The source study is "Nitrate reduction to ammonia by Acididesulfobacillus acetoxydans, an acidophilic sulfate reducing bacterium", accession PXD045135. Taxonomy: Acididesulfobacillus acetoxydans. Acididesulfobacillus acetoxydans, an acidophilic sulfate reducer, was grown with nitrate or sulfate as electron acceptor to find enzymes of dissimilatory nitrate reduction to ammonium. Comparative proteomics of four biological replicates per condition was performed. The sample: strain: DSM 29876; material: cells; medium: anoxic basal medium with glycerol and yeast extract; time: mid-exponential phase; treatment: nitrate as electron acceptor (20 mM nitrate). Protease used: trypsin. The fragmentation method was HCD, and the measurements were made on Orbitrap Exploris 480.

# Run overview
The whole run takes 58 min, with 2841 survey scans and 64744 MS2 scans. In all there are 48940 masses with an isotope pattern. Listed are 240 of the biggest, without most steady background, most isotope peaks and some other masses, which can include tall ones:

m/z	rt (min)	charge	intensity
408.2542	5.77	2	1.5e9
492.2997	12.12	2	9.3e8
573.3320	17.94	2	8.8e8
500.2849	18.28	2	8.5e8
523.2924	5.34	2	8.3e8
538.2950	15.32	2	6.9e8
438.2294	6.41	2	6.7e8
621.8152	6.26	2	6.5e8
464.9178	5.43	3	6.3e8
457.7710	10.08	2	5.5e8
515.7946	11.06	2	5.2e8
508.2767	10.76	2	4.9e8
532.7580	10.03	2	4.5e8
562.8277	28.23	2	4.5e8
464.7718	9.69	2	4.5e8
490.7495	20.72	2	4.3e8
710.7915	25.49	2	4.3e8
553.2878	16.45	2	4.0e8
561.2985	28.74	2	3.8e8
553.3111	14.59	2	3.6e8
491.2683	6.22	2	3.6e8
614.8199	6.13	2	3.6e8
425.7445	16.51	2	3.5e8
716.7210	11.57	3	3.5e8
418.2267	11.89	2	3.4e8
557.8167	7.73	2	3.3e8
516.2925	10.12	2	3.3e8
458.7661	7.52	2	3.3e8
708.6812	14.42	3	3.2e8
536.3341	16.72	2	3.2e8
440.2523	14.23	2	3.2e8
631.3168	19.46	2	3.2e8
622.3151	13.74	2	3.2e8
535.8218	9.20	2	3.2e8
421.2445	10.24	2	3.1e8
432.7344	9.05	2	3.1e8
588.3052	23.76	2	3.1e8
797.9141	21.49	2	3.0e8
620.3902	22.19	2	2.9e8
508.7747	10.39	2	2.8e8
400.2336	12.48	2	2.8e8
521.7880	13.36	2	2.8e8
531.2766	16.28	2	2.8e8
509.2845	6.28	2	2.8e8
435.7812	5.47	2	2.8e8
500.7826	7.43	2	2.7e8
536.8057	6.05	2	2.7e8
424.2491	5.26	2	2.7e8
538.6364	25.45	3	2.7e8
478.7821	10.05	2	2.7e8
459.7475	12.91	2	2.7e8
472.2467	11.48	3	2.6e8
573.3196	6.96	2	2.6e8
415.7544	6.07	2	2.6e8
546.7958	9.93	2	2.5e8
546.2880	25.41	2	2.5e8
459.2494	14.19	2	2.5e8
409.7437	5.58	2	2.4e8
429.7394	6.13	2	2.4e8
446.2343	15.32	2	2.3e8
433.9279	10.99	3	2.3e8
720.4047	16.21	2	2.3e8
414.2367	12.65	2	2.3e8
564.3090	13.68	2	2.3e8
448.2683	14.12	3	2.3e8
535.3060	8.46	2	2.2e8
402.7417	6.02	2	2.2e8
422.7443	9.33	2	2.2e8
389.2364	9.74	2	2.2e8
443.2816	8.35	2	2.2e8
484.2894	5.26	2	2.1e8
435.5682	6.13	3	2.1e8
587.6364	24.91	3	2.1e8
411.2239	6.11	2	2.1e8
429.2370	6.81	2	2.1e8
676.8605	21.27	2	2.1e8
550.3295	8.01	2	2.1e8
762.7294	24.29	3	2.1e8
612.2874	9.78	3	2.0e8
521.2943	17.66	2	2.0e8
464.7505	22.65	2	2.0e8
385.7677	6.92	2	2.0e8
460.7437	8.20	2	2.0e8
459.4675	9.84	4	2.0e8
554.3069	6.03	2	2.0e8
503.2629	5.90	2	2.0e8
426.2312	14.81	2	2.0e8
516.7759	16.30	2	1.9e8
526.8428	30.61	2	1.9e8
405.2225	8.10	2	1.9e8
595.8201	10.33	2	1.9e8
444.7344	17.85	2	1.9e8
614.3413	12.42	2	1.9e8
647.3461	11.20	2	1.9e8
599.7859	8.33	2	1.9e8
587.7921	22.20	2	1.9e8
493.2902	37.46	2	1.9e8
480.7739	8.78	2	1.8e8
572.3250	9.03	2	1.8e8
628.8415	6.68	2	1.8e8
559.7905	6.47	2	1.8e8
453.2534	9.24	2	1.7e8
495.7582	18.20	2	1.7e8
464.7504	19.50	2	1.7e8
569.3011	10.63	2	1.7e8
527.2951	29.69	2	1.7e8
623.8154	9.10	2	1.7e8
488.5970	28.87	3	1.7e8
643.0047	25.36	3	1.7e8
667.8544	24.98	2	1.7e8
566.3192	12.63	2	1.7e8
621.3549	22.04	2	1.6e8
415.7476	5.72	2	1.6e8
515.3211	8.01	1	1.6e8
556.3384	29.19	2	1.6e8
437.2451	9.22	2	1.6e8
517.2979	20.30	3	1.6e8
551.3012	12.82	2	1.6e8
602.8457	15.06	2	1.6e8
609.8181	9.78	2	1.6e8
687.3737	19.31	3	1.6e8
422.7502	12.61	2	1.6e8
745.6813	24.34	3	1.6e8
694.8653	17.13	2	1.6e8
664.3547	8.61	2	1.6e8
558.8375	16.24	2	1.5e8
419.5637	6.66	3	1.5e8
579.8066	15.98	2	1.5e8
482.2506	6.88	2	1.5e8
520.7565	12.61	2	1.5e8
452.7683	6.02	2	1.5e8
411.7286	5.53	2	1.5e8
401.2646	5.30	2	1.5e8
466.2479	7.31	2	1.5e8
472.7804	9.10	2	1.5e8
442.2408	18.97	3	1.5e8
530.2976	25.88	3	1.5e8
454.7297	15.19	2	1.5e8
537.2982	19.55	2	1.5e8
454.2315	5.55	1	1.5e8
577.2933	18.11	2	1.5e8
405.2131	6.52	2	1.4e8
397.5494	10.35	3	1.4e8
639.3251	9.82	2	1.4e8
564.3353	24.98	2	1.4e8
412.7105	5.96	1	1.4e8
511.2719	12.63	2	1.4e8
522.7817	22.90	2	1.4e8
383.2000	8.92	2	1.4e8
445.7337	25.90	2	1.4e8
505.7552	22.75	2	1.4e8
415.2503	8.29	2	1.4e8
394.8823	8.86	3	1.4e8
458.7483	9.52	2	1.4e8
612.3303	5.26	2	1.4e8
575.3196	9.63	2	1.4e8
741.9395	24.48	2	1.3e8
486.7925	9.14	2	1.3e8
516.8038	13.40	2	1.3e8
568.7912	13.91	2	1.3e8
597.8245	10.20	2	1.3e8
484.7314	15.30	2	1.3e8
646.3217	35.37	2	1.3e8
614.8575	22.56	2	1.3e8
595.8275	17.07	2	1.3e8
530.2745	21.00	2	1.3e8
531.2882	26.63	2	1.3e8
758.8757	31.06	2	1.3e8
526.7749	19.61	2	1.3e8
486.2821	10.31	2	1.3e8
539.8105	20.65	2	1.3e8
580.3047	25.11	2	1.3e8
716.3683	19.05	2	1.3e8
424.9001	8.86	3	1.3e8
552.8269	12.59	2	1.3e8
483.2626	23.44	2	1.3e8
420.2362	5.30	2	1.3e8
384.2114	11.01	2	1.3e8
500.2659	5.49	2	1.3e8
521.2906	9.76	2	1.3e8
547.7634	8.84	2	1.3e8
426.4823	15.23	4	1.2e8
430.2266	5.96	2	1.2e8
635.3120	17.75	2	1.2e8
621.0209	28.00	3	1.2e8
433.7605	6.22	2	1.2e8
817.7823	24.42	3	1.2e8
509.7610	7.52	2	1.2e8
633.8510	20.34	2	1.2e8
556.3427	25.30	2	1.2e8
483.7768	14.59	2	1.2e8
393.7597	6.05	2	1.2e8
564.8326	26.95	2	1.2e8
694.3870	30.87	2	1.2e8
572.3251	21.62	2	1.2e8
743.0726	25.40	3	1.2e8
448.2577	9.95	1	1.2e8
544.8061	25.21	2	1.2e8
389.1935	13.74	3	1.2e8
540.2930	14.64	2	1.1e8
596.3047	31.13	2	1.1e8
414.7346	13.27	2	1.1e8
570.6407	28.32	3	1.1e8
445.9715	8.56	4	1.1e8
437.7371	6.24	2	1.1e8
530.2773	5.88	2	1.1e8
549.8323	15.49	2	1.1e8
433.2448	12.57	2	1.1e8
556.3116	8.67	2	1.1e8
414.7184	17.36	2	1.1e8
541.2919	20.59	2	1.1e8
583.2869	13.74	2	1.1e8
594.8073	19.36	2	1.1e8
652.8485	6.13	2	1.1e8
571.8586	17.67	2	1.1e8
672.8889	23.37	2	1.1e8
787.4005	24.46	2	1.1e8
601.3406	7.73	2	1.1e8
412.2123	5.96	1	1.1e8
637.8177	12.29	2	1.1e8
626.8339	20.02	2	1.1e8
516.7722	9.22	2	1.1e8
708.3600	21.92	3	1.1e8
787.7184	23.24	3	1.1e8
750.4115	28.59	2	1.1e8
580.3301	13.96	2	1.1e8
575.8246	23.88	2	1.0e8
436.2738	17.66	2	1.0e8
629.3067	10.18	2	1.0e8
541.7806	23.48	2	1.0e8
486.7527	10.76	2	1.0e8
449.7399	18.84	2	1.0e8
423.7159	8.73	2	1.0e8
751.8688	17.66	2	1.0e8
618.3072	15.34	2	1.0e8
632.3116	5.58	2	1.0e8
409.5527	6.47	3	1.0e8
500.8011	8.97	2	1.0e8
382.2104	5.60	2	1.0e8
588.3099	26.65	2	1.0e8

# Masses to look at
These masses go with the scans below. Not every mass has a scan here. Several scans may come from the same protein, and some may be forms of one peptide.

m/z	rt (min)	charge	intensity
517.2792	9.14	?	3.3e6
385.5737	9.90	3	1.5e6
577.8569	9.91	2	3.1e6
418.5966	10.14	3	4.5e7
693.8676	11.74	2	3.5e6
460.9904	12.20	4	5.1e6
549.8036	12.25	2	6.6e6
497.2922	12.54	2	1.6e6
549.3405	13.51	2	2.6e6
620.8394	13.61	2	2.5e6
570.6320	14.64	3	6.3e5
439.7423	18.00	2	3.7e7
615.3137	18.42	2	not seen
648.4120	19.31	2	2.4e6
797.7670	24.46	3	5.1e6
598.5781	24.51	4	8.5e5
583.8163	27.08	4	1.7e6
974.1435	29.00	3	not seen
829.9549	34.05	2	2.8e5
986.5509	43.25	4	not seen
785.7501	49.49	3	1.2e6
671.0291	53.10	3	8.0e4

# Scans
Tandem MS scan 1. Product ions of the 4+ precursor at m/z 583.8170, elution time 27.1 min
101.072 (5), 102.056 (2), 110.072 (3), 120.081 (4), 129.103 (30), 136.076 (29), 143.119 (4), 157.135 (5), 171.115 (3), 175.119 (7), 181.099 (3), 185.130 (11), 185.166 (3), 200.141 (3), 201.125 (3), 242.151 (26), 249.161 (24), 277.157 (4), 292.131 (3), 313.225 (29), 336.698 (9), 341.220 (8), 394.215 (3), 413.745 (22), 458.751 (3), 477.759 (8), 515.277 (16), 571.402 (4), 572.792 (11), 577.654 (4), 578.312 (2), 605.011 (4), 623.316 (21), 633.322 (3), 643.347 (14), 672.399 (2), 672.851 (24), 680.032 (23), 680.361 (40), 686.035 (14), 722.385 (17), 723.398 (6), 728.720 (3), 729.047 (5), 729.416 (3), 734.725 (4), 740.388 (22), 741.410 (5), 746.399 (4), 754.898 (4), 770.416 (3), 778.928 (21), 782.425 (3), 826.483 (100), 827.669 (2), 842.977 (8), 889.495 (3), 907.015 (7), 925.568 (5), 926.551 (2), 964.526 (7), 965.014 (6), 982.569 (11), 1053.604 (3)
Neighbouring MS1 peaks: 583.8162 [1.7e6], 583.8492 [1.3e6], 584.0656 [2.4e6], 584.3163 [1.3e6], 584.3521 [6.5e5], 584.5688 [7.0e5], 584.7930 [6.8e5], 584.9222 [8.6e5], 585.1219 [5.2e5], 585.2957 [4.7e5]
Sequences that fit: {"LYQDGAKLVVTDIEDNNLRR": 0.99}
Identified fragments: 101.072 (imm. Q), 102.056 (imm. E), 136.076 (imm. Y), 175.119 (y_1), 249.161 (a_2), 277.157 (b_2), 313.225 (int. AKL), 336.698 (y_5^2+), 394.215 (y_6^2+), 515.277 (y_8^2+), 572.792 (y_9^2+), 605.011 (y_16^3+), 623.316 (y_10^2+), 643.347 (y_17^3+), 672.399 (y_5), 672.851 (y_11^2+), 686.035 (y_18^3+), 722.385 (y_12^2+), 740.388 (y_19^3+), 770.416 (y_13-NH3^2+), 778.928 (y_13^2+), 842.977 (y_14^2+), 889.495 (b_8), 907.015 (y_16^2+), 964.526 (y_17^2+)
Probable second peptide in the scan: LAGVPAELLQR (2+), giving 185.130 (b_2), 242.151 (b_3), 341.220 (b_4), 826.483 (y_7), 982.569 (y_9)

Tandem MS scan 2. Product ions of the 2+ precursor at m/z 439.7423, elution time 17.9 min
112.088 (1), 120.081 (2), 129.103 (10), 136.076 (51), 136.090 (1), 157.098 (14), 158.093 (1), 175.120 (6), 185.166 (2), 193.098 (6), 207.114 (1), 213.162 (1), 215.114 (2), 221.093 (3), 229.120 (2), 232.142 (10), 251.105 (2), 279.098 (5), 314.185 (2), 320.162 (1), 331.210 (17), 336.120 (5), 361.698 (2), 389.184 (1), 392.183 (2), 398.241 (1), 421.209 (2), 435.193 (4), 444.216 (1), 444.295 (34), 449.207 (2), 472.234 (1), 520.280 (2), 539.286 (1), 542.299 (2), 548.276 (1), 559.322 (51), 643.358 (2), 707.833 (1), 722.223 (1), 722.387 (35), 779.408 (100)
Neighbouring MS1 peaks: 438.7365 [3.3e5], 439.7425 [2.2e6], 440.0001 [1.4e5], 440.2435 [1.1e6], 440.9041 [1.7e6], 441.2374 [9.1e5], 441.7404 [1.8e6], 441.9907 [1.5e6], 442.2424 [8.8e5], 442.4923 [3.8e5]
Sequences that fit: {"VGYDLVGR": 0.99}
Identified fragments: 112.088 (imm. R-NH3), 129.103 (a_2), 136.076 (imm. Y), 157.098 (b_2), 158.093 (y_1-NH3), 175.120 (y_1), 185.166 (int. LV-CO), 193.098 (int. GY-CO), 213.162 (int. LV), 215.114 (y_2-NH3), 221.093 (int. GY), 229.120 (int. DL), 232.142 (y_2), 251.105 (int. YD-CO), 279.098 (int. YD), 314.185 (y_3-NH3), 320.162 (b_3), 331.210 (y_3), 336.120 (int. GYD), 361.698 (y_6^2+), 392.183 (int. YDL), 435.193 (b_4), 444.295 (y_4), 449.207 (int. GYDL), 520.280 (a_5), 542.299 (y_5-NH3), 548.276 (b_5), 559.322 (y_5), 722.387 (y_6), 779.408 (y_7)

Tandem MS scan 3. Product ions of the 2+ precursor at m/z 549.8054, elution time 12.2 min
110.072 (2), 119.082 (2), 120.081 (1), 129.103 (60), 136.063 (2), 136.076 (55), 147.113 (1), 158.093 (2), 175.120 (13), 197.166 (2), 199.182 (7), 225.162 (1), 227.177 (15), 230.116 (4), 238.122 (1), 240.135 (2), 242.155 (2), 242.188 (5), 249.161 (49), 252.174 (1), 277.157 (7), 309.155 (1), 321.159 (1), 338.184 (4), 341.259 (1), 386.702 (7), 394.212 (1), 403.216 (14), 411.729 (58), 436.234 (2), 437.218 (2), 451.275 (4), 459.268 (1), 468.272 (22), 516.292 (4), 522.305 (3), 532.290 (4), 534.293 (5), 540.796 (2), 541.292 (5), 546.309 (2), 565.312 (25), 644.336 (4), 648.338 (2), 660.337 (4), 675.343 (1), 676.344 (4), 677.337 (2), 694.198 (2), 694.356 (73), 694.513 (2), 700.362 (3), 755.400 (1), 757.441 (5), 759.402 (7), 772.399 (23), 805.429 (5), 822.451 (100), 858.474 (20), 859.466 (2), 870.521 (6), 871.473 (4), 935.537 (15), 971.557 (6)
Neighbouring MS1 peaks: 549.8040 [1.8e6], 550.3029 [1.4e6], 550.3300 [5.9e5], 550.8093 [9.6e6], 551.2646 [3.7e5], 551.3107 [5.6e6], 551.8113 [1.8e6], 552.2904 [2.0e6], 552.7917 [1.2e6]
Sequences that fit: {"YLKENLYR": 0.99}
Identified fragments: 136.076 (imm. Y), 158.093 (y_1-NH3), 175.120 (y_1), 249.161 (a_2), 277.157 (b_2), 321.159 (y_2-NH3), 338.184 (y_2), 403.216 (y_6-NH3^2+), 411.729 (y_6^2+), 459.268 (y_7-H2O^2+), 468.272 (y_7^2+), 534.293 (b_4), 540.796 (prec-H2O^2+), 541.292 (prec-NH3^2+), 565.312 (y_4), 648.338 (b_5), 676.344 (y_5-H2O), 694.356 (y_5), 805.429 (y_6-NH3), 822.451 (y_6), 935.537 (y_7)
Probable second peptide in the scan: KIVVEENIR (2+), giving 242.188 (b_2), 341.259 (b_3), 660.337 (y_5), 759.402 (y_6), 858.474 (y_7), 971.557 (y_8)

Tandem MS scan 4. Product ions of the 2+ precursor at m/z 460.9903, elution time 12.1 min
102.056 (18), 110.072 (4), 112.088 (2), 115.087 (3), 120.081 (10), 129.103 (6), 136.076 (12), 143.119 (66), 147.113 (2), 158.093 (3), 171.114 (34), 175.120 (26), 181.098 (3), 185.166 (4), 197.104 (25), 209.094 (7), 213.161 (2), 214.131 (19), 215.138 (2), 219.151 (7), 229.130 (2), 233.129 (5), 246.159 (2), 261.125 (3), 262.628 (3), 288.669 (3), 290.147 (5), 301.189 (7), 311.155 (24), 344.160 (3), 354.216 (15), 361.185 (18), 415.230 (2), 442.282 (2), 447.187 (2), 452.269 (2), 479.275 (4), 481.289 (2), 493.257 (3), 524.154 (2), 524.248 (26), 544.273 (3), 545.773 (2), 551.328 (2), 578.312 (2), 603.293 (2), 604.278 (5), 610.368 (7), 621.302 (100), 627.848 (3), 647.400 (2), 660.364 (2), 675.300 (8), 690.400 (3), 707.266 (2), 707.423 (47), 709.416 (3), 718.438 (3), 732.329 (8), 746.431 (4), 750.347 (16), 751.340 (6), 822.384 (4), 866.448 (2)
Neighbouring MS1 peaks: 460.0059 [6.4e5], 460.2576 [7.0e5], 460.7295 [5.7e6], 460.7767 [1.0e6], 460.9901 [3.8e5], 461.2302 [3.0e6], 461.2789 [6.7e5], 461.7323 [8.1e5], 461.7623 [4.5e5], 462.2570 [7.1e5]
Sequences that fit: no confident match

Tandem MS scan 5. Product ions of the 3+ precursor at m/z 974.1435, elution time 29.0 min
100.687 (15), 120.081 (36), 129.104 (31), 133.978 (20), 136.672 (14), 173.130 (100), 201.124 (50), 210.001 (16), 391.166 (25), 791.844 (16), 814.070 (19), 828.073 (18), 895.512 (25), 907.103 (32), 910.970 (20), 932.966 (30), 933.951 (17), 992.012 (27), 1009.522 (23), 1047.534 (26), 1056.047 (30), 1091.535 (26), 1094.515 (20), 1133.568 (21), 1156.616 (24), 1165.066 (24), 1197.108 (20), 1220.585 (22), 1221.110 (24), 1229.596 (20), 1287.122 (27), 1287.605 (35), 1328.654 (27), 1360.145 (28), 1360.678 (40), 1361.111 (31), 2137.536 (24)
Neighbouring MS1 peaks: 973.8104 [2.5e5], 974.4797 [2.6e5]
Sequences that fit: {"SIFDQM[Oxidation]AQYGHEQVIFNYDKATGLK selected as M+1": 0.80, "SIFDQ[Deamidated]M[Oxidation]AQYGHEQVIFNYDKATGLK": 0.05}
A deamidated peptide is hard to tell from a heavier isotope of the unmodified one.
Identified fragments, taking the likeliest candidate: 120.081 (imm. F), 129.104 (y_1-H2O), 173.130 (a_2), 201.124 (b_2), 391.166 (int. FDQ), 907.103 (y_23^3+), 992.012 (y_17^2+), 1009.522 (y_9), 1047.534 (y_18-NH3^2+), 1056.047 (y_18^2+), 1091.535 (y_19^2+), 1094.515 (b_18^2+), 1156.616 (y_10), 1165.066 (y_20^2+), 1220.585 (y_21-NH3^2+), 1360.145 (y_23^2+)

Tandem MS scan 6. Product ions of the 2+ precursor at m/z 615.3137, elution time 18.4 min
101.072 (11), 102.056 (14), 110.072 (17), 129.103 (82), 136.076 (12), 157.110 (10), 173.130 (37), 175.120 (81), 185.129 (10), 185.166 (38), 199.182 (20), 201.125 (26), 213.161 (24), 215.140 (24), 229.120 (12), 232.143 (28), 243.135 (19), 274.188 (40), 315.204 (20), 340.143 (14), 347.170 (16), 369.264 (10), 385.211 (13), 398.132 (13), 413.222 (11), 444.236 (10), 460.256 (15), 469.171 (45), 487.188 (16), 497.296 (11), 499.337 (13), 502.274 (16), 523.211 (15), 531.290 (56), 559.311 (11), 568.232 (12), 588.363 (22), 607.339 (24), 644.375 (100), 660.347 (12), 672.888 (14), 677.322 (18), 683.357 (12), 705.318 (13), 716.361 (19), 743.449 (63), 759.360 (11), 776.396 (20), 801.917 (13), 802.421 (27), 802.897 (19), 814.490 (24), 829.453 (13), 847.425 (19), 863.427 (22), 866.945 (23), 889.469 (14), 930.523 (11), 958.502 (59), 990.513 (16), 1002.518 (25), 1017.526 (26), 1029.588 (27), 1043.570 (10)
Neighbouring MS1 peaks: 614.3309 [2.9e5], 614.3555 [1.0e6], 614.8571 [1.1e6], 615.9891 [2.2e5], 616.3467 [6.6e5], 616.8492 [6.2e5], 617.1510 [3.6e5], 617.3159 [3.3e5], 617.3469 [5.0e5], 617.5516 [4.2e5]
Sequences that fit: {"EGDNAVIAIDGR": 0.99}
Identified fragments: 102.056 (a_1), 157.110 (y_1-H2O), 175.120 (y_1), 232.143 (y_2), 347.170 (y_3), 398.132 (b_4-H2O), 460.256 (y_4), 469.171 (b_5-H2O), 487.188 (b_5), 531.290 (y_5), 568.232 (b_6-H2O), 644.375 (y_6), 743.449 (y_7), 814.490 (y_8), 1043.570 (y_10)

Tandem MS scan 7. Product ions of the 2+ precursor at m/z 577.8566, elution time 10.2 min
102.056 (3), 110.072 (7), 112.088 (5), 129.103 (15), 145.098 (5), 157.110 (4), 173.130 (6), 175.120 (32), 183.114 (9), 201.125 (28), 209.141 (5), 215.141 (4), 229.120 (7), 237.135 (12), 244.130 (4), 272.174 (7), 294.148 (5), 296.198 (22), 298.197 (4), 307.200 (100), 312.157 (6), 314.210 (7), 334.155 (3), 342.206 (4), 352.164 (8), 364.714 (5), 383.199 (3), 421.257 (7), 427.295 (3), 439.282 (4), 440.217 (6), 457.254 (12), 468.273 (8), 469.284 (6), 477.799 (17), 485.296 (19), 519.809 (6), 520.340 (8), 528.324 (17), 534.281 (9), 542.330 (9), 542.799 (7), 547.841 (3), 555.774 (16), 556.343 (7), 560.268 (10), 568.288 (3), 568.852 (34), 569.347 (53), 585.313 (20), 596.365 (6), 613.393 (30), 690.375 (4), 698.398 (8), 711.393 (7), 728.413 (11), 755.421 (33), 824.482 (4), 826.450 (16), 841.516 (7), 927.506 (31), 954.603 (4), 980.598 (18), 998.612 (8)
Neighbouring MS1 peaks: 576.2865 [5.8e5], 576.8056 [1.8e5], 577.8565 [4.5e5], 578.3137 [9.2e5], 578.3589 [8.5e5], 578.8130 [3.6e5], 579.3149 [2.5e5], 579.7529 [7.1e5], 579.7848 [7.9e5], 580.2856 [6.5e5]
Sequences that fit: {"VTLLDKPGRR": 0.99}
Identified fragments: 112.088 (imm. R-NH3), 157.110 (y_1-H2O), 173.130 (a_2), 175.120 (y_1), 183.114 (b_2-H2O), 201.125 (b_2), 215.141 (int. TL), 229.120 (int. LD), 244.130 (int. DK), 296.198 (b_3-H2O), 307.200 (y_5^2+), 314.210 (b_3), 342.206 (int. LLD), 364.714 (y_6^2+), 421.257 (y_7^2+), 427.295 (b_4), 439.282 (int. KPGR), 468.273 (y_4-NH3), 469.284 (y_8-NH3^2+), 477.799 (y_8^2+), 485.296 (y_4), 519.809 (y_9-NH3^2+), 528.324 (y_9^2+), 568.852 (prec-H2O^2+), 569.347 (prec-NH3^2+), 596.365 (y_5-NH3), 613.393 (y_5), 711.393 (y_6-NH3), 728.413 (y_6), 841.516 (y_7), 954.603 (y_8), 980.598 (b_9)

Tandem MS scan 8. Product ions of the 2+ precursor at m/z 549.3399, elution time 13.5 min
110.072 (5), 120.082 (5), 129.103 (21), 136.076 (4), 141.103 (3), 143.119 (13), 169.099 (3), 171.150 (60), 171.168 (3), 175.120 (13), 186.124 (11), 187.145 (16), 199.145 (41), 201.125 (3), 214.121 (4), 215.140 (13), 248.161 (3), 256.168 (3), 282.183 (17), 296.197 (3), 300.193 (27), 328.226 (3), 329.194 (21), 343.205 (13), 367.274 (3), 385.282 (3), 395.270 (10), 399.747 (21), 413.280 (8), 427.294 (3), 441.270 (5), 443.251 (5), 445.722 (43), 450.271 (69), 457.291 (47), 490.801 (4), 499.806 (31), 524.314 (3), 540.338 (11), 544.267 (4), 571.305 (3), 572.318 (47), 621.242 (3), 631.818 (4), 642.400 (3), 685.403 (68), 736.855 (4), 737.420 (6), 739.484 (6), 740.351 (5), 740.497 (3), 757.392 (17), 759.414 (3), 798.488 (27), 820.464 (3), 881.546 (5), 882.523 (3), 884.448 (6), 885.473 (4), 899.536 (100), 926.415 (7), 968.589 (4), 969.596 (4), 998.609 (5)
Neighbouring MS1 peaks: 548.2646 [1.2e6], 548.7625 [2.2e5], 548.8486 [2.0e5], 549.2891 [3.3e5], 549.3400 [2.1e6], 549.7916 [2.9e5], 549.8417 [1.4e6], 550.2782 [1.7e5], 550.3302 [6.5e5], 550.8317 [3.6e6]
Sequences that fit: {"VVTLLDKPGR": 0.99}
Identified fragments: 171.150 (a_2), 175.120 (y_1), 187.145 (int. TL-CO), 199.145 (b_2), 201.125 (int. VT), 215.140 (int. TL), 282.183 (b_3-H2O), 300.193 (b_3), 328.226 (int. TLL), 329.194 (y_3), 343.205 (y_6^2+), 385.282 (a_4), 395.270 (b_4-H2O), 399.747 (y_7^2+), 413.280 (b_4), 427.294 (int. VTLL), 441.270 (y_8-H2O^2+), 443.251 (int. TLLD), 450.271 (y_8^2+), 457.291 (y_4), 490.801 (y_9-H2O^2+), 499.806 (y_9^2+), 540.338 (prec-H2O^2+), 572.318 (y_5), 685.403 (y_6), 798.488 (y_7), 899.536 (y_8), 998.609 (y_9)

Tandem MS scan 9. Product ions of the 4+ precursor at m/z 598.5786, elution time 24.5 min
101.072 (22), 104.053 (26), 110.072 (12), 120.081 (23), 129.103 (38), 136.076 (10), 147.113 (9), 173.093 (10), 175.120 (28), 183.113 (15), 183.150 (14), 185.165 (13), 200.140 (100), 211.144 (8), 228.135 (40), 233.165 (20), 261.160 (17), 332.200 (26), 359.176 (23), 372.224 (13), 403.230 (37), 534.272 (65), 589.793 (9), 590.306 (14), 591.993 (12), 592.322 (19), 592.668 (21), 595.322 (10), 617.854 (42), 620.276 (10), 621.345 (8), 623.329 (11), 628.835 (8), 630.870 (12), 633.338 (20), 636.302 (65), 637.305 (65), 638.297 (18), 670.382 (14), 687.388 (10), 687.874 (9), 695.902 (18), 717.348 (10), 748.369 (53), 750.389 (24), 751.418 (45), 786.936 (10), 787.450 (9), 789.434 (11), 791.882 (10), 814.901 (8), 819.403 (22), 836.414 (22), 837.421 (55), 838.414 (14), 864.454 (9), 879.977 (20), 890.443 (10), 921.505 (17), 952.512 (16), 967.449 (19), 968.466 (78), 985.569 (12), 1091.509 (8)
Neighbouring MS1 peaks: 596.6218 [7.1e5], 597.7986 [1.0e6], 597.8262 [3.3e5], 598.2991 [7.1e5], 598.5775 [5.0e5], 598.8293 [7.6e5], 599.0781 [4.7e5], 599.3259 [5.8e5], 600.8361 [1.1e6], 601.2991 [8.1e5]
Sequences that fit: {"IFAVAKKENISTAQAADVMLDR": 0.99}
Identified fragments: 101.072 (imm. Q), 104.053 (imm. M), 120.081 (imm. F), 175.120 (y_1), 233.165 (a_2), 261.160 (b_2), 332.200 (b_3), 372.224 (b_10^3+), 403.230 (y_3), 534.272 (y_4), 633.338 (y_5), 687.388 (b_13^2+), 748.369 (y_6), 751.418 (b_14^2+), 786.936 (b_15^2+), 819.403 (y_7), 879.977 (b_17^2+), 890.443 (y_8)

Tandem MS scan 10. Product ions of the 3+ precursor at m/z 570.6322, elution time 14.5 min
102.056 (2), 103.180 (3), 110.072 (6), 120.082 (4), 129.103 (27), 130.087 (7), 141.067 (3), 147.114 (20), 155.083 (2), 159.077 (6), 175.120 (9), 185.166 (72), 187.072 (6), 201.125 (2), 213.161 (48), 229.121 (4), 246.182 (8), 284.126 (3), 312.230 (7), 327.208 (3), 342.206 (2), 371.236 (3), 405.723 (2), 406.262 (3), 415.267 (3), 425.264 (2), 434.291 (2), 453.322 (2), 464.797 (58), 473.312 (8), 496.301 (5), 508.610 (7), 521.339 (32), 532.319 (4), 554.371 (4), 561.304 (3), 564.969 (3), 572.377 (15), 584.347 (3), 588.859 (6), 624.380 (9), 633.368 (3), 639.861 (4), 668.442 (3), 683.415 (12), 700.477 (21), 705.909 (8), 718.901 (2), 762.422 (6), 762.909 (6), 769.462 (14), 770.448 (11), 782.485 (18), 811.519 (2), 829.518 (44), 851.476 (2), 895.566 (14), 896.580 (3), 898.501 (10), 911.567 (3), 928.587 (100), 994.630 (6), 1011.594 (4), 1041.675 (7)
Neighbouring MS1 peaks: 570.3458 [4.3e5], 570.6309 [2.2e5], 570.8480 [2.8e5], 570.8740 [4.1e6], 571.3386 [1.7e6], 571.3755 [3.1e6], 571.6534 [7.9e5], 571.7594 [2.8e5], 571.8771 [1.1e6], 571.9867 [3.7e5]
Sequences that fit: {"GESGTGKELFAHAIHR": 0.90}
Identified fragments: 102.056 (imm. E), 110.072 (imm. H), 120.082 (imm. F), 159.077 (a_2), 175.120 (y_1), 187.072 (b_2), 425.264 (y_3), 496.301 (y_4), 508.610 (y_14^3+), 633.368 (y_5), 639.861 (y_11^2+), 718.901 (y_13^2+), 762.422 (y_14^2+), 851.476 (y_7)
Probable second peptide in the scan: VIVEKVNIVK (2+), giving 147.114 (y_1), 213.161 (b_2), 246.182 (y_2), 312.230 (b_3), 473.312 (y_4), 572.377 (y_5), 668.442 (b_6), 700.477 (y_6), 782.485 (b_7), 829.518 (y_7), 895.566 (b_8), 928.587 (y_8), 994.630 (b_9), 1041.675 (y_9)

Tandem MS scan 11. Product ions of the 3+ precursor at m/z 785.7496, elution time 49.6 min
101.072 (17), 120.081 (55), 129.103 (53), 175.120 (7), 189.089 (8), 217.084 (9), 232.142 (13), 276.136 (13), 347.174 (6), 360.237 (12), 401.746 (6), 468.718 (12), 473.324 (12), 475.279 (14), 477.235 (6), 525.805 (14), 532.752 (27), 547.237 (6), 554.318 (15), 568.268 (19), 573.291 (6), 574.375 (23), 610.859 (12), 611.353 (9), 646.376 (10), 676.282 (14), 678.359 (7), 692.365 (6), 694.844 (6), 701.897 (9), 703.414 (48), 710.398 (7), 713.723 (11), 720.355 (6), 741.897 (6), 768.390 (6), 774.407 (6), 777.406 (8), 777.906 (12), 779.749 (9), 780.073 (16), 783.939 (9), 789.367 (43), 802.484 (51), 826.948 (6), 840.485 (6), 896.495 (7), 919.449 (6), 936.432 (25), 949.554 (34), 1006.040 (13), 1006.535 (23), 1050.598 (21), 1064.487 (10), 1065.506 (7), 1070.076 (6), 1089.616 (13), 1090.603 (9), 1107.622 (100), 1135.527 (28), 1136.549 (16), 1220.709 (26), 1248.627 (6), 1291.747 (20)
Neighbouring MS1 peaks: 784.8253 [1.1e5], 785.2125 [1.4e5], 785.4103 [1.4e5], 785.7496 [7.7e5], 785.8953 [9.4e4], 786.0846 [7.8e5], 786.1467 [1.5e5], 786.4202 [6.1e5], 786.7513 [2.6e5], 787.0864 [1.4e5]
Sequences that fit: {"SEKSDELFQALGTFVETLKGR": 0.99}
Identified fragments: 101.072 (imm. Q), 120.081 (imm. F), 175.120 (y_1), 189.089 (a_2), 217.084 (b_2), 232.142 (y_2), 276.136 (int. FQ), 347.174 (int. FQA), 360.237 (y_3), 401.746 (y_7^2+), 468.718 (b_8^2+), 473.324 (y_4), 475.279 (y_8^2+), 477.235 (int. TFVE), 525.805 (y_9^2+), 532.752 (b_9^2+), 547.237 (b_5), 554.318 (y_10^2+), 568.268 (b_10^2+), 574.375 (y_5), 610.859 (y_11^2+), 646.376 (y_12^2+), 676.282 (b_6), 694.844 (b_13-H2O^2+), 701.897 (y_13-NH3^2+), 703.414 (y_6), 710.398 (y_13^2+), 713.723 (y_19^3+), 779.749 (prec-H2O^3+), 780.073 (prec-NH3^3+), 783.939 (y_14^2+), 789.367 (b_7), 802.484 (y_7), 840.485 (y_15^2+), 896.495 (y_16-NH3^2+), 936.432 (b_8), 949.554 (y_8), 1006.040 (y_18^2+), 1006.535 (y_18^2+ isotope), 1050.598 (y_9), 1064.487 (b_9), 1070.076 (y_19^2+), 1089.616 (y_10-H2O), 1090.603 (y_10-NH3), 1107.622 (y_10), 1135.527 (b_10), 1220.709 (y_11), 1248.627 (b_11), 1291.747 (y_12)

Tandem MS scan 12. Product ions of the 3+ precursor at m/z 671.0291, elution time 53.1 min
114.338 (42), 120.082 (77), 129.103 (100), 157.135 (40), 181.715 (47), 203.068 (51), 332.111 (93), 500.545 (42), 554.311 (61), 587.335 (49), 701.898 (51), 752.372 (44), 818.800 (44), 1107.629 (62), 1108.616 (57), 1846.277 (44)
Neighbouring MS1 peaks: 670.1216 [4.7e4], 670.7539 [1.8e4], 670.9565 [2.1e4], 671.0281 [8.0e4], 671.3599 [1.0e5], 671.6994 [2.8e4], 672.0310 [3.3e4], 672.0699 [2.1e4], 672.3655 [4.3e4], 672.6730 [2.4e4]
Compared with scan 11, the neutral mass is about 344.16 Da lighter. Shared peaks include that scan's y_10 and y_10^2+. Moved by the same mass: that scan's b_6 to 332.111 (b_3 here).
Sequences that fit: {"SDELFQALGTFVETLKGR": 0.60}
Identified fragments: 120.082 (imm. F), 203.068 (b_2), 332.111 (b_3), 554.311 (y_10^2+), 701.898 (y_13-NH3^2+), 1107.629 (y_10)

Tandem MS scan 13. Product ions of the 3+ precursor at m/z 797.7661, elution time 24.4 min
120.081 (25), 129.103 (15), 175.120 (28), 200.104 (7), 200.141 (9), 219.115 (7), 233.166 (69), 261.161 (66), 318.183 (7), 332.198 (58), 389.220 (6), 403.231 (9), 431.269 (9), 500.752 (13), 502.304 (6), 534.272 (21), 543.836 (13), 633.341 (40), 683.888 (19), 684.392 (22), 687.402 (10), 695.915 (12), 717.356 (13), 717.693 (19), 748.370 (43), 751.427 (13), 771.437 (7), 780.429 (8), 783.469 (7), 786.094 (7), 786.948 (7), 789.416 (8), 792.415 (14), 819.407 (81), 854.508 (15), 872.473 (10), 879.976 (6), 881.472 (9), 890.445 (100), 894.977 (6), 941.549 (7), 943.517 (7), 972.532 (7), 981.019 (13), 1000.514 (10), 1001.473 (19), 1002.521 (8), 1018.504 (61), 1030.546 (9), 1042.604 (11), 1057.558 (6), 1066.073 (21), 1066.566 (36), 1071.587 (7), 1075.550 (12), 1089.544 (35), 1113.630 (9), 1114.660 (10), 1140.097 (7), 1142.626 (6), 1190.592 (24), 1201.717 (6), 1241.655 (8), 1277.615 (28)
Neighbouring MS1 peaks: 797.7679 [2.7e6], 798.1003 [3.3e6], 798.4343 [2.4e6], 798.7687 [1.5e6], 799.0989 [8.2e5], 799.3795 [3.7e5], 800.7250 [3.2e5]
Same neutral mass as scan 9, in a different charge state and at about the same time. The peaks in common include that scan's b_17^2+, y_1, y_3, y_4, y_5, y_6, y_7 and y_8.
Sequences that fit: {"IFAVAKKENISTAQAADVMLDR": 0.99}
Identified fragments: 120.081 (imm. F), 175.120 (y_1), 200.104 (int. AQ), 200.141 (int. AK), 219.115 (int. FA), 233.166 (a_2), 261.161 (b_2), 318.183 (int. FAV), 332.198 (b_3), 389.220 (int. FAVA), 403.231 (y_3), 431.269 (b_4), 500.752 (y_9-H2O^2+), 502.304 (b_5), 534.272 (y_4), 633.341 (y_5), 687.402 (b_13^2+), 748.370 (y_6), 751.427 (b_14^2+), 786.948 (b_15^2+), 819.407 (y_7), 879.976 (b_17^2+), 890.445 (y_8), 981.019 (y_18^2+), 1001.473 (y_9-NH3), 1018.504 (y_9), 1030.546 (y_19^2+), 1057.558 (y_20-NH3^2+), 1066.073 (y_20^2+), 1066.566 (y_20^2+ isotope), 1089.544 (y_10), 1114.660 (b_10), 1190.592 (y_11), 1201.717 (b_11), 1277.615 (y_12)

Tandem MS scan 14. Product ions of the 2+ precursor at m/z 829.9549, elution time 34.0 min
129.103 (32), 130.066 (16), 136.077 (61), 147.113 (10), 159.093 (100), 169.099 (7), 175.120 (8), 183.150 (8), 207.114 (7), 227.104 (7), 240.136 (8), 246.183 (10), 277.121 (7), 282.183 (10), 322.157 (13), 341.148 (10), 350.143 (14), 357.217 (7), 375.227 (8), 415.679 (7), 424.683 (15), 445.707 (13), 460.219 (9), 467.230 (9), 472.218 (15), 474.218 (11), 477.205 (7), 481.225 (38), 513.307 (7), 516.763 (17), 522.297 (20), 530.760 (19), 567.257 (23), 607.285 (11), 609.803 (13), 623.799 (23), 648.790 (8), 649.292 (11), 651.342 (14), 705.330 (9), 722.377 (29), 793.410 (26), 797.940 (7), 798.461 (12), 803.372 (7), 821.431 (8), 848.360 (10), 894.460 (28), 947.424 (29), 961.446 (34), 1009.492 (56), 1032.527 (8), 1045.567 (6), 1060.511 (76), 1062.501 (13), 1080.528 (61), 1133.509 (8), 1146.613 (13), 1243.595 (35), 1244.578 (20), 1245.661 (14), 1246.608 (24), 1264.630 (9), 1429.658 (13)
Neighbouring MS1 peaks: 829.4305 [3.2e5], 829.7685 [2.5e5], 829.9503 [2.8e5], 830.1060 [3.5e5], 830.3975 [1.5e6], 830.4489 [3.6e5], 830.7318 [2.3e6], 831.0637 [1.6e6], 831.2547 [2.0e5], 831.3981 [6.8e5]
Sequences that fit: {"GVEKVTDEALEILSR": 0.90}
Identified fragments: 129.103 (a_2), 175.120 (y_1), 513.307 (b_5), 821.431 (prec-NH3^2+), 1045.567 (y_9), 1146.613 (y_10), 1245.661 (y_11)
Probable second peptide in the scan: IPENPHDSAVWYADTAAEFEVK (3+), giving 147.113 (y_1), 246.183 (y_2), 375.227 (y_3), 522.297 (y_4), 651.342 (y_5), 722.377 (y_6), 793.410 (y_7), 803.372 (b_7), 894.460 (y_8), 961.446 (b_9), 1009.492 (y_9), 1060.511 (b_10), 1080.528 (y_10), 1243.595 (y_11)

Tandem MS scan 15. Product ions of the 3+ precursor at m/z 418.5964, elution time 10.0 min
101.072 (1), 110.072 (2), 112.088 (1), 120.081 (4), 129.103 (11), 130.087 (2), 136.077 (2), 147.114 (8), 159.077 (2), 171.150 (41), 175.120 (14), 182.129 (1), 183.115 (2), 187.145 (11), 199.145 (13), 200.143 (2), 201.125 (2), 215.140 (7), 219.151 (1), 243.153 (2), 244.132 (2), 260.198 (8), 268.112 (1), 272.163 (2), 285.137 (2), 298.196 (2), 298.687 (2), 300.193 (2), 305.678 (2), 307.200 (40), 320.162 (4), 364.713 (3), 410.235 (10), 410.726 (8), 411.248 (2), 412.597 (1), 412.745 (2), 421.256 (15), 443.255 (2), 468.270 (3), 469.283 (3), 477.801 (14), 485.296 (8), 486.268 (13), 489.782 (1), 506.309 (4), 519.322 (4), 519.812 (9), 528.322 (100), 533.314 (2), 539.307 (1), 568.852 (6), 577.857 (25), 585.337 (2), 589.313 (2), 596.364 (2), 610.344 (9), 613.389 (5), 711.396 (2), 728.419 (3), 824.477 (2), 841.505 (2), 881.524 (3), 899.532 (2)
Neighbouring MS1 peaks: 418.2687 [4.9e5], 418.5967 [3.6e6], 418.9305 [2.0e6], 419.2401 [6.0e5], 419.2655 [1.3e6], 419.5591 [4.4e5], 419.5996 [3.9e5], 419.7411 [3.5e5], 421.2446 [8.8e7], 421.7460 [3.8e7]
Against scan 7, the neutral mass is about 99.07 Da heavier. Recurring here: that scan's y_5, y_5^2+, y_6, y_6^2+, y_7, y_7^2+, y_8^2+ and y_9^2+. Moved by the same mass: that scan's b_2 to 300.193 (b_3 here).
Sequences that fit: {"VVTLLDKPGRR": 0.99}
Identified fragments: 112.088 (imm. R-NH3), 171.150 (a_2), 175.120 (y_1), 183.115 (int. VT-H2O), 187.145 (int. TL-CO), 199.145 (b_2), 201.125 (int. VT), 215.140 (int. TL), 243.153 (y_4^2+), 244.132 (int. DK), 298.687 (y_5-NH3^2+), 300.193 (b_3), 307.200 (y_5^2+), 364.713 (y_6^2+), 412.597 (prec-H2O^3+), 412.745 (y_7-NH3^2+), 421.256 (y_7^2+), 443.255 (int. TLLD), 468.270 (y_4-NH3), 469.283 (y_8-NH3^2+), 477.801 (y_8^2+), 485.296 (y_4), 519.322 (y_9-H2O^2+), 519.812 (y_9-NH3^2+), 528.322 (y_9^2+), 568.852 (y_10-H2O^2+), 577.857 (y_10^2+), 596.364 (y_5-NH3), 613.389 (y_5), 711.396 (y_6-NH3), 728.419 (y_6), 824.477 (y_7-NH3), 841.505 (y_7)

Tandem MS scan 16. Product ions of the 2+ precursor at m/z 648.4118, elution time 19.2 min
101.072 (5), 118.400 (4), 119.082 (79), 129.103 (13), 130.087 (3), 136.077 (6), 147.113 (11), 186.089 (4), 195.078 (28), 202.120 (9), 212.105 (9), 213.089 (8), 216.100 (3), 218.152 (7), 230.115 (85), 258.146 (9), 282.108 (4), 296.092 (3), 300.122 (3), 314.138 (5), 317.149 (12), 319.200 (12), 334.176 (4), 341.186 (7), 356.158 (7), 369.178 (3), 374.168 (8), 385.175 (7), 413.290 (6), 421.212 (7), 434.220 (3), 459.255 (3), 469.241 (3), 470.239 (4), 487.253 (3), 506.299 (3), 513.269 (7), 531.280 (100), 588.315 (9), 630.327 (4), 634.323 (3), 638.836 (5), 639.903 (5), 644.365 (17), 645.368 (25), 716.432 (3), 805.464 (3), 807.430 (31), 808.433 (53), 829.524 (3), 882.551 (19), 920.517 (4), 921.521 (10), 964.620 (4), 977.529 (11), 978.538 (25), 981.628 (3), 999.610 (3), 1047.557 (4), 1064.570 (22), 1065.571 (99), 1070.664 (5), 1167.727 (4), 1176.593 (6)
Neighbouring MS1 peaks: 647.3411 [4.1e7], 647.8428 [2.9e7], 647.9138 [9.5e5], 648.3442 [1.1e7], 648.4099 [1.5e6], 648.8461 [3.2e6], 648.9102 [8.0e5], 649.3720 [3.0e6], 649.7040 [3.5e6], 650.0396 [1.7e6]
Sequences that fit: {"KPAGILVTAINAK": 0.90}
Identified fragments: 129.103 (y_1-H2O), 130.087 (y_1-NH3), 147.113 (y_1), 218.152 (y_2), 639.903 (prec-NH3^2+), 716.432 (y_7), 829.524 (y_8), 964.620 (b_10), 981.628 (y_10-H2O), 999.610 (y_10), 1070.664 (y_11), 1167.727 (y_12)
Probable second peptide in the scan: TQSGIYLPDTAK (2+), giving 230.115 (b_2), 317.149 (b_3), 319.200 (y_3), 374.168 (b_4), 487.253 (b_5), 531.280 (y_5), 644.365 (y_6), 807.430 (y_7), 920.517 (y_8), 1064.570 (y_10)

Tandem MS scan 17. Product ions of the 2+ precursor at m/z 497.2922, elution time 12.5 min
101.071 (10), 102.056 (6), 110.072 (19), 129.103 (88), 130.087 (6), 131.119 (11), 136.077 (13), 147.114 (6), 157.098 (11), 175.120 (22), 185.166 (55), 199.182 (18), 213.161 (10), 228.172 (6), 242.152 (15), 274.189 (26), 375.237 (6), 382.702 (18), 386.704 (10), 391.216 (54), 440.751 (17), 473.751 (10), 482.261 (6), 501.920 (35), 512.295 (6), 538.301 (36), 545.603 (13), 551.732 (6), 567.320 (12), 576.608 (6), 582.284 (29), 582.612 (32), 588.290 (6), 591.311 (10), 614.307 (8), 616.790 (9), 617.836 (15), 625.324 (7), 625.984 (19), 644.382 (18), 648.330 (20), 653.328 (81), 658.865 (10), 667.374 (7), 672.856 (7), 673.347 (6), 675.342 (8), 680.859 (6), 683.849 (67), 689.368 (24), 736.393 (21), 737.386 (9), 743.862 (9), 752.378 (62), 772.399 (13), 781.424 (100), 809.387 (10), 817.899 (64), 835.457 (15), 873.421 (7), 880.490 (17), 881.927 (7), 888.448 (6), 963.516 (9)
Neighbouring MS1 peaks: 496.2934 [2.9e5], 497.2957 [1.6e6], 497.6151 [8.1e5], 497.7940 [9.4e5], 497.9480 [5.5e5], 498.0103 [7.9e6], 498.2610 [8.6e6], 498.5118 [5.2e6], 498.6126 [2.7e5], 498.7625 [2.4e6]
Sequences that fit: {"LVKDYLSR": 0.99}
Identified fragments: 136.077 (imm. Y), 175.120 (y_1), 185.166 (a_2), 213.161 (b_2), 375.237 (y_3), 382.702 (y_6-NH3^2+), 391.216 (y_6^2+), 440.751 (y_7^2+), 538.301 (y_4), 653.328 (y_5), 781.424 (y_6), 880.490 (y_7)
Probable second peptide in the scan: GVVTGIQVSHSHIR (3+), giving 157.098 (b_2), 512.295 (y_4), 736.393 (y_6), 835.457 (y_7), 963.516 (y_8)

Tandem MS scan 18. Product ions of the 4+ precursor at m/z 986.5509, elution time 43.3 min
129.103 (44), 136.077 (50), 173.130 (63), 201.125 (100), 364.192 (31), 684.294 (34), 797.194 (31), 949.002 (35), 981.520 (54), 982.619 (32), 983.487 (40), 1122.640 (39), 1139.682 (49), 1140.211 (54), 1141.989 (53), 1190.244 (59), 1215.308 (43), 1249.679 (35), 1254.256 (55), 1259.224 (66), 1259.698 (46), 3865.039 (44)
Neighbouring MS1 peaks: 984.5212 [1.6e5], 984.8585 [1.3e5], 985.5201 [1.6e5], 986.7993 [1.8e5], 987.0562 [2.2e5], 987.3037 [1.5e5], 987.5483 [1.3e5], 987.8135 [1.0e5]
Sequences that fit: {"TVYTGGPQYDINQEVTTLQQVIAKKPAGILVTAINAK": 0.60}
Identified fragments: 129.103 (y_1-H2O), 136.077 (imm. Y), 173.130 (a_2), 201.125 (b_2), 364.192 (b_3), 1139.682 (y_22^2+)

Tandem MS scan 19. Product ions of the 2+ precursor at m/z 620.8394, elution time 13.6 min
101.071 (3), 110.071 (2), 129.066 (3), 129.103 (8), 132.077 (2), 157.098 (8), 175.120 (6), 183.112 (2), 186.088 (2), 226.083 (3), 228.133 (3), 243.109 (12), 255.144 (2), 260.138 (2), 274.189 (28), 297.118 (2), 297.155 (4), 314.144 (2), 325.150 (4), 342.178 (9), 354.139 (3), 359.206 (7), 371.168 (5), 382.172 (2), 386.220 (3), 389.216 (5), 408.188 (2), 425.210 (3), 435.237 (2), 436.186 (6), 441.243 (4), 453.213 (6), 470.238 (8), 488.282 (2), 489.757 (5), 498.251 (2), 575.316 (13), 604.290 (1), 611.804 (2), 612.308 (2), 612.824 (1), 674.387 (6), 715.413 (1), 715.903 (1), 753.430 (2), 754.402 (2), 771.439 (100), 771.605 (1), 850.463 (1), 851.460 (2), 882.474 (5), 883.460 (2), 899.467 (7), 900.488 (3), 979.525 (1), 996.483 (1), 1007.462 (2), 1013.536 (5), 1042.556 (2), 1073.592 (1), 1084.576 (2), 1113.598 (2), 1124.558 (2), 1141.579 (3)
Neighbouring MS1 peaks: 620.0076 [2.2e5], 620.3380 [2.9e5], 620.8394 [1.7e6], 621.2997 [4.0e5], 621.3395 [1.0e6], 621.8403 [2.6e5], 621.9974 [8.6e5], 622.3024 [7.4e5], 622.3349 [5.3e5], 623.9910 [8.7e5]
Sequences that fit: {"VGANQPVSVDVR": 0.99}
Identified fragments: 101.071 (imm. Q), 129.066 (int. GA), 129.103 (a_2), 157.098 (b_2), 175.120 (y_1), 186.088 (int. AN), 228.133 (b_3), 243.109 (int. NQ), 274.189 (y_2), 314.144 (int. ANQ), 325.150 (b_4-NH3), 342.178 (b_4), 371.168 (int. GANQ), 386.220 (y_7^2+), 389.216 (y_3), 441.243 (y_8-H2O^2+), 453.213 (b_5-NH3), 470.238 (b_5), 488.282 (y_4), 575.316 (y_5), 674.387 (y_6), 753.430 (y_7-H2O), 754.402 (y_7-NH3), 771.439 (y_7), 882.474 (y_8-NH3), 1013.536 (y_9), 1084.576 (y_10), 1124.558 (y_11-NH3)

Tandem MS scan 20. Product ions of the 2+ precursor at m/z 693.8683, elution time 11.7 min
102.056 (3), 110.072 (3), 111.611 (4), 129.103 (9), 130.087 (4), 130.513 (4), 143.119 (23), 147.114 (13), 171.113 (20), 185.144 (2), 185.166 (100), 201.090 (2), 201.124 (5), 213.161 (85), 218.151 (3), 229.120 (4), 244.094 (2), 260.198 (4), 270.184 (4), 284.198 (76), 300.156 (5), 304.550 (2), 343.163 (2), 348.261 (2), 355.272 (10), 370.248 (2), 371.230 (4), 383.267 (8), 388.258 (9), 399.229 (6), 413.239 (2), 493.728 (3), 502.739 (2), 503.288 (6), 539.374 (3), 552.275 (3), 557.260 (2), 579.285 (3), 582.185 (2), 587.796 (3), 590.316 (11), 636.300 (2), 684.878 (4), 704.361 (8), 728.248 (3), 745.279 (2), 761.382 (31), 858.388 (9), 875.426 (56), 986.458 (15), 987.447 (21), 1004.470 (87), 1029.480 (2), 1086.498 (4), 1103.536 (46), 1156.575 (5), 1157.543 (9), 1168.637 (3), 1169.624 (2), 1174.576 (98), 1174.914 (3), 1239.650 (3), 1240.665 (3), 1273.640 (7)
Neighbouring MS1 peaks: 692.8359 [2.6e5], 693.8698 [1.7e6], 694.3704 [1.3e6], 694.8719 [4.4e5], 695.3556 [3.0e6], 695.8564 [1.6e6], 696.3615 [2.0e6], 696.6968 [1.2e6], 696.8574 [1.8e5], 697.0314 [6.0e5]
Sequences that fit: {"IVAVENGNSDQIK": 0.99}
Identified fragments: 102.056 (imm. E), 129.103 (y_1-H2O), 130.087 (y_1-NH3), 143.119 (int. VA-CO), 147.114 (y_1), 171.113 (int. VA), 185.166 (a_2), 201.124 (int. VE-CO), 213.161 (b_2), 229.120 (int. VE), 244.094 (int. EN), 260.198 (y_2), 270.184 (int. VAV), 284.198 (b_3), 300.156 (int. AVE), 343.163 (int. VEN), 355.272 (a_4), 370.248 (y_3-H2O), 371.230 (y_3-NH3), 383.267 (b_4), 388.258 (y_3), 399.229 (int. VAVE), 493.728 (y_9-H2O^2+), 502.739 (y_9^2+), 503.288 (y_4), 552.275 (y_10^2+), 587.796 (y_11^2+), 590.316 (y_5), 704.361 (y_6), 761.382 (y_7), 875.426 (y_8), 986.458 (y_9-H2O), 987.447 (y_9-NH3), 1004.470 (y_9), 1103.536 (y_10), 1156.575 (y_11-H2O), 1157.543 (y_11-NH3), 1174.576 (y_11), 1273.640 (y_12)

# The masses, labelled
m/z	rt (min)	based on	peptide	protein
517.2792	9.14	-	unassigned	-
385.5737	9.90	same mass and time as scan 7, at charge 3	VTLLDKPGRR	Hypoxanthine phosphoribosyltransferase (A0A8S0WFE5)
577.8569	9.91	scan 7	VTLLDKPGRR	Hypoxanthine phosphoribosyltransferase (A0A8S0WFE5)
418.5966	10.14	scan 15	VVTLLDKPGRR	Hypoxanthine phosphoribosyltransferase (A0A8S0WFE5)
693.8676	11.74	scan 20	IVAVENGNSDQIK	Monosaccharide ABC transporter substrate-binding protein, CUT2 (A0A8S0W2M5)
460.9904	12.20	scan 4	unassigned	-
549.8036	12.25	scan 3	YLKENLYR	Hypoxanthine phosphoribosyltransferase (A0A8S0WFE5)
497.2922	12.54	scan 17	LVKDYLSR	Transcriptional regulator Spx (A0A8S0WEM1)
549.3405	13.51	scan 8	VVTLLDKPGR	Hypoxanthine phosphoribosyltransferase (A0A8S0WFE5)
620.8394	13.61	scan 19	VGANQPVSVDVR	RNA polymerase sigma factor 54 interaction domain protein (A0A8S0WPQ9)
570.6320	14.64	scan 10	GESGTGKELFAHAIHR	RNA polymerase sigma factor 54 interaction domain protein (A0A8S0WPQ9)
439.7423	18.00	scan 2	VGYDLVGR	Glutamate/leucine/phenylalanine/valine dehydrogenase signature (A0A8S0X3C6)
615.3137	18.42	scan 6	EGDNAVIAIDGR	RNA polymerase sigma factor 54 interaction domain protein (A0A8S0WPQ9)
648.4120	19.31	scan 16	KPAGILVTAINAK	Monosaccharide ABC transporter substrate-binding protein, CUT2 (A0A8S0W2M5)
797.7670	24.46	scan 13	IFAVAKKENISTAQAADVMLDR	Glutamate/leucine/phenylalanine/valine dehydrogenase signature (A0A8S0X3C6)
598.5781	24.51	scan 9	IFAVAKKENISTAQAADVMLDR	Glutamate/leucine/phenylalanine/valine dehydrogenase signature (A0A8S0X3C6)
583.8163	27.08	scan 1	LYQDGAKLVVTDIEDNNLRR	Glutamate/leucine/phenylalanine/valine dehydrogenase signature (A0A8S0X3C6)
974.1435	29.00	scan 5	SIFDQM[Oxidation]AQYGHEQVIFNYDKATGLK selected as M+1 (uncertain)	Glutamate/leucine/phenylalanine/valine dehydrogenase signature (A0A8S0X3C6)
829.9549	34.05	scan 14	GVEKVTDEALEILSR	RNA polymerase sigma factor 54 interaction domain protein (A0A8S0WPQ9)
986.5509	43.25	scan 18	TVYTGGPQYDINQEVTTLQQVIAKKPAGILVTAINAK (uncertain)	Monosaccharide ABC transporter substrate-binding protein, CUT2 (A0A8S0W2M5), if the peptide is right
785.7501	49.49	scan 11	SEKSDELFQALGTFVETLKGR	Glutamate/leucine/phenylalanine/valine dehydrogenase signature (A0A8S0X3C6)
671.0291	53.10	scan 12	SDELFQALGTFVETLKGR (uncertain)	Glutamate/leucine/phenylalanine/valine dehydrogenase signature (A0A8S0X3C6), if the peptide is right

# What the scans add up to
- Scans 1, 2, 5, 9, 11 and 13: 5 peptides of Glutamate/leucine/phenylalanine/valine dehydrogenase signature (DEACI_0616, A0A8S0X3C6). These scans cover residues 10-34, 97-117, 192-219 and 329-350 of its 364 residues. Scan 12 may belong here too.
- Scans 3, 7, 8 and 15: 4 peptides of Hypoxanthine phosphoribosyltransferase (DEACI_1625, A0A8S0WFE5). These scans cover residues 109-116 and 124-134 of its 179 residues.
- Scans 6, 10, 14 and 19: 4 peptides of RNA polymerase sigma factor 54 interaction domain protein (DEACI_2528, A0A8S0WPQ9). These scans cover residues 13-24, 284-299, 381-392 and 453-467 of its 578 residues.
- Scans 16 and 20: 2 peptides of Monosaccharide ABC transporter substrate-binding protein, CUT2 (DEACI_1451, A0A8S0W2M5). These scans cover residues 104-116 and 204-216 of its 340 residues. Scan 18 may belong here too.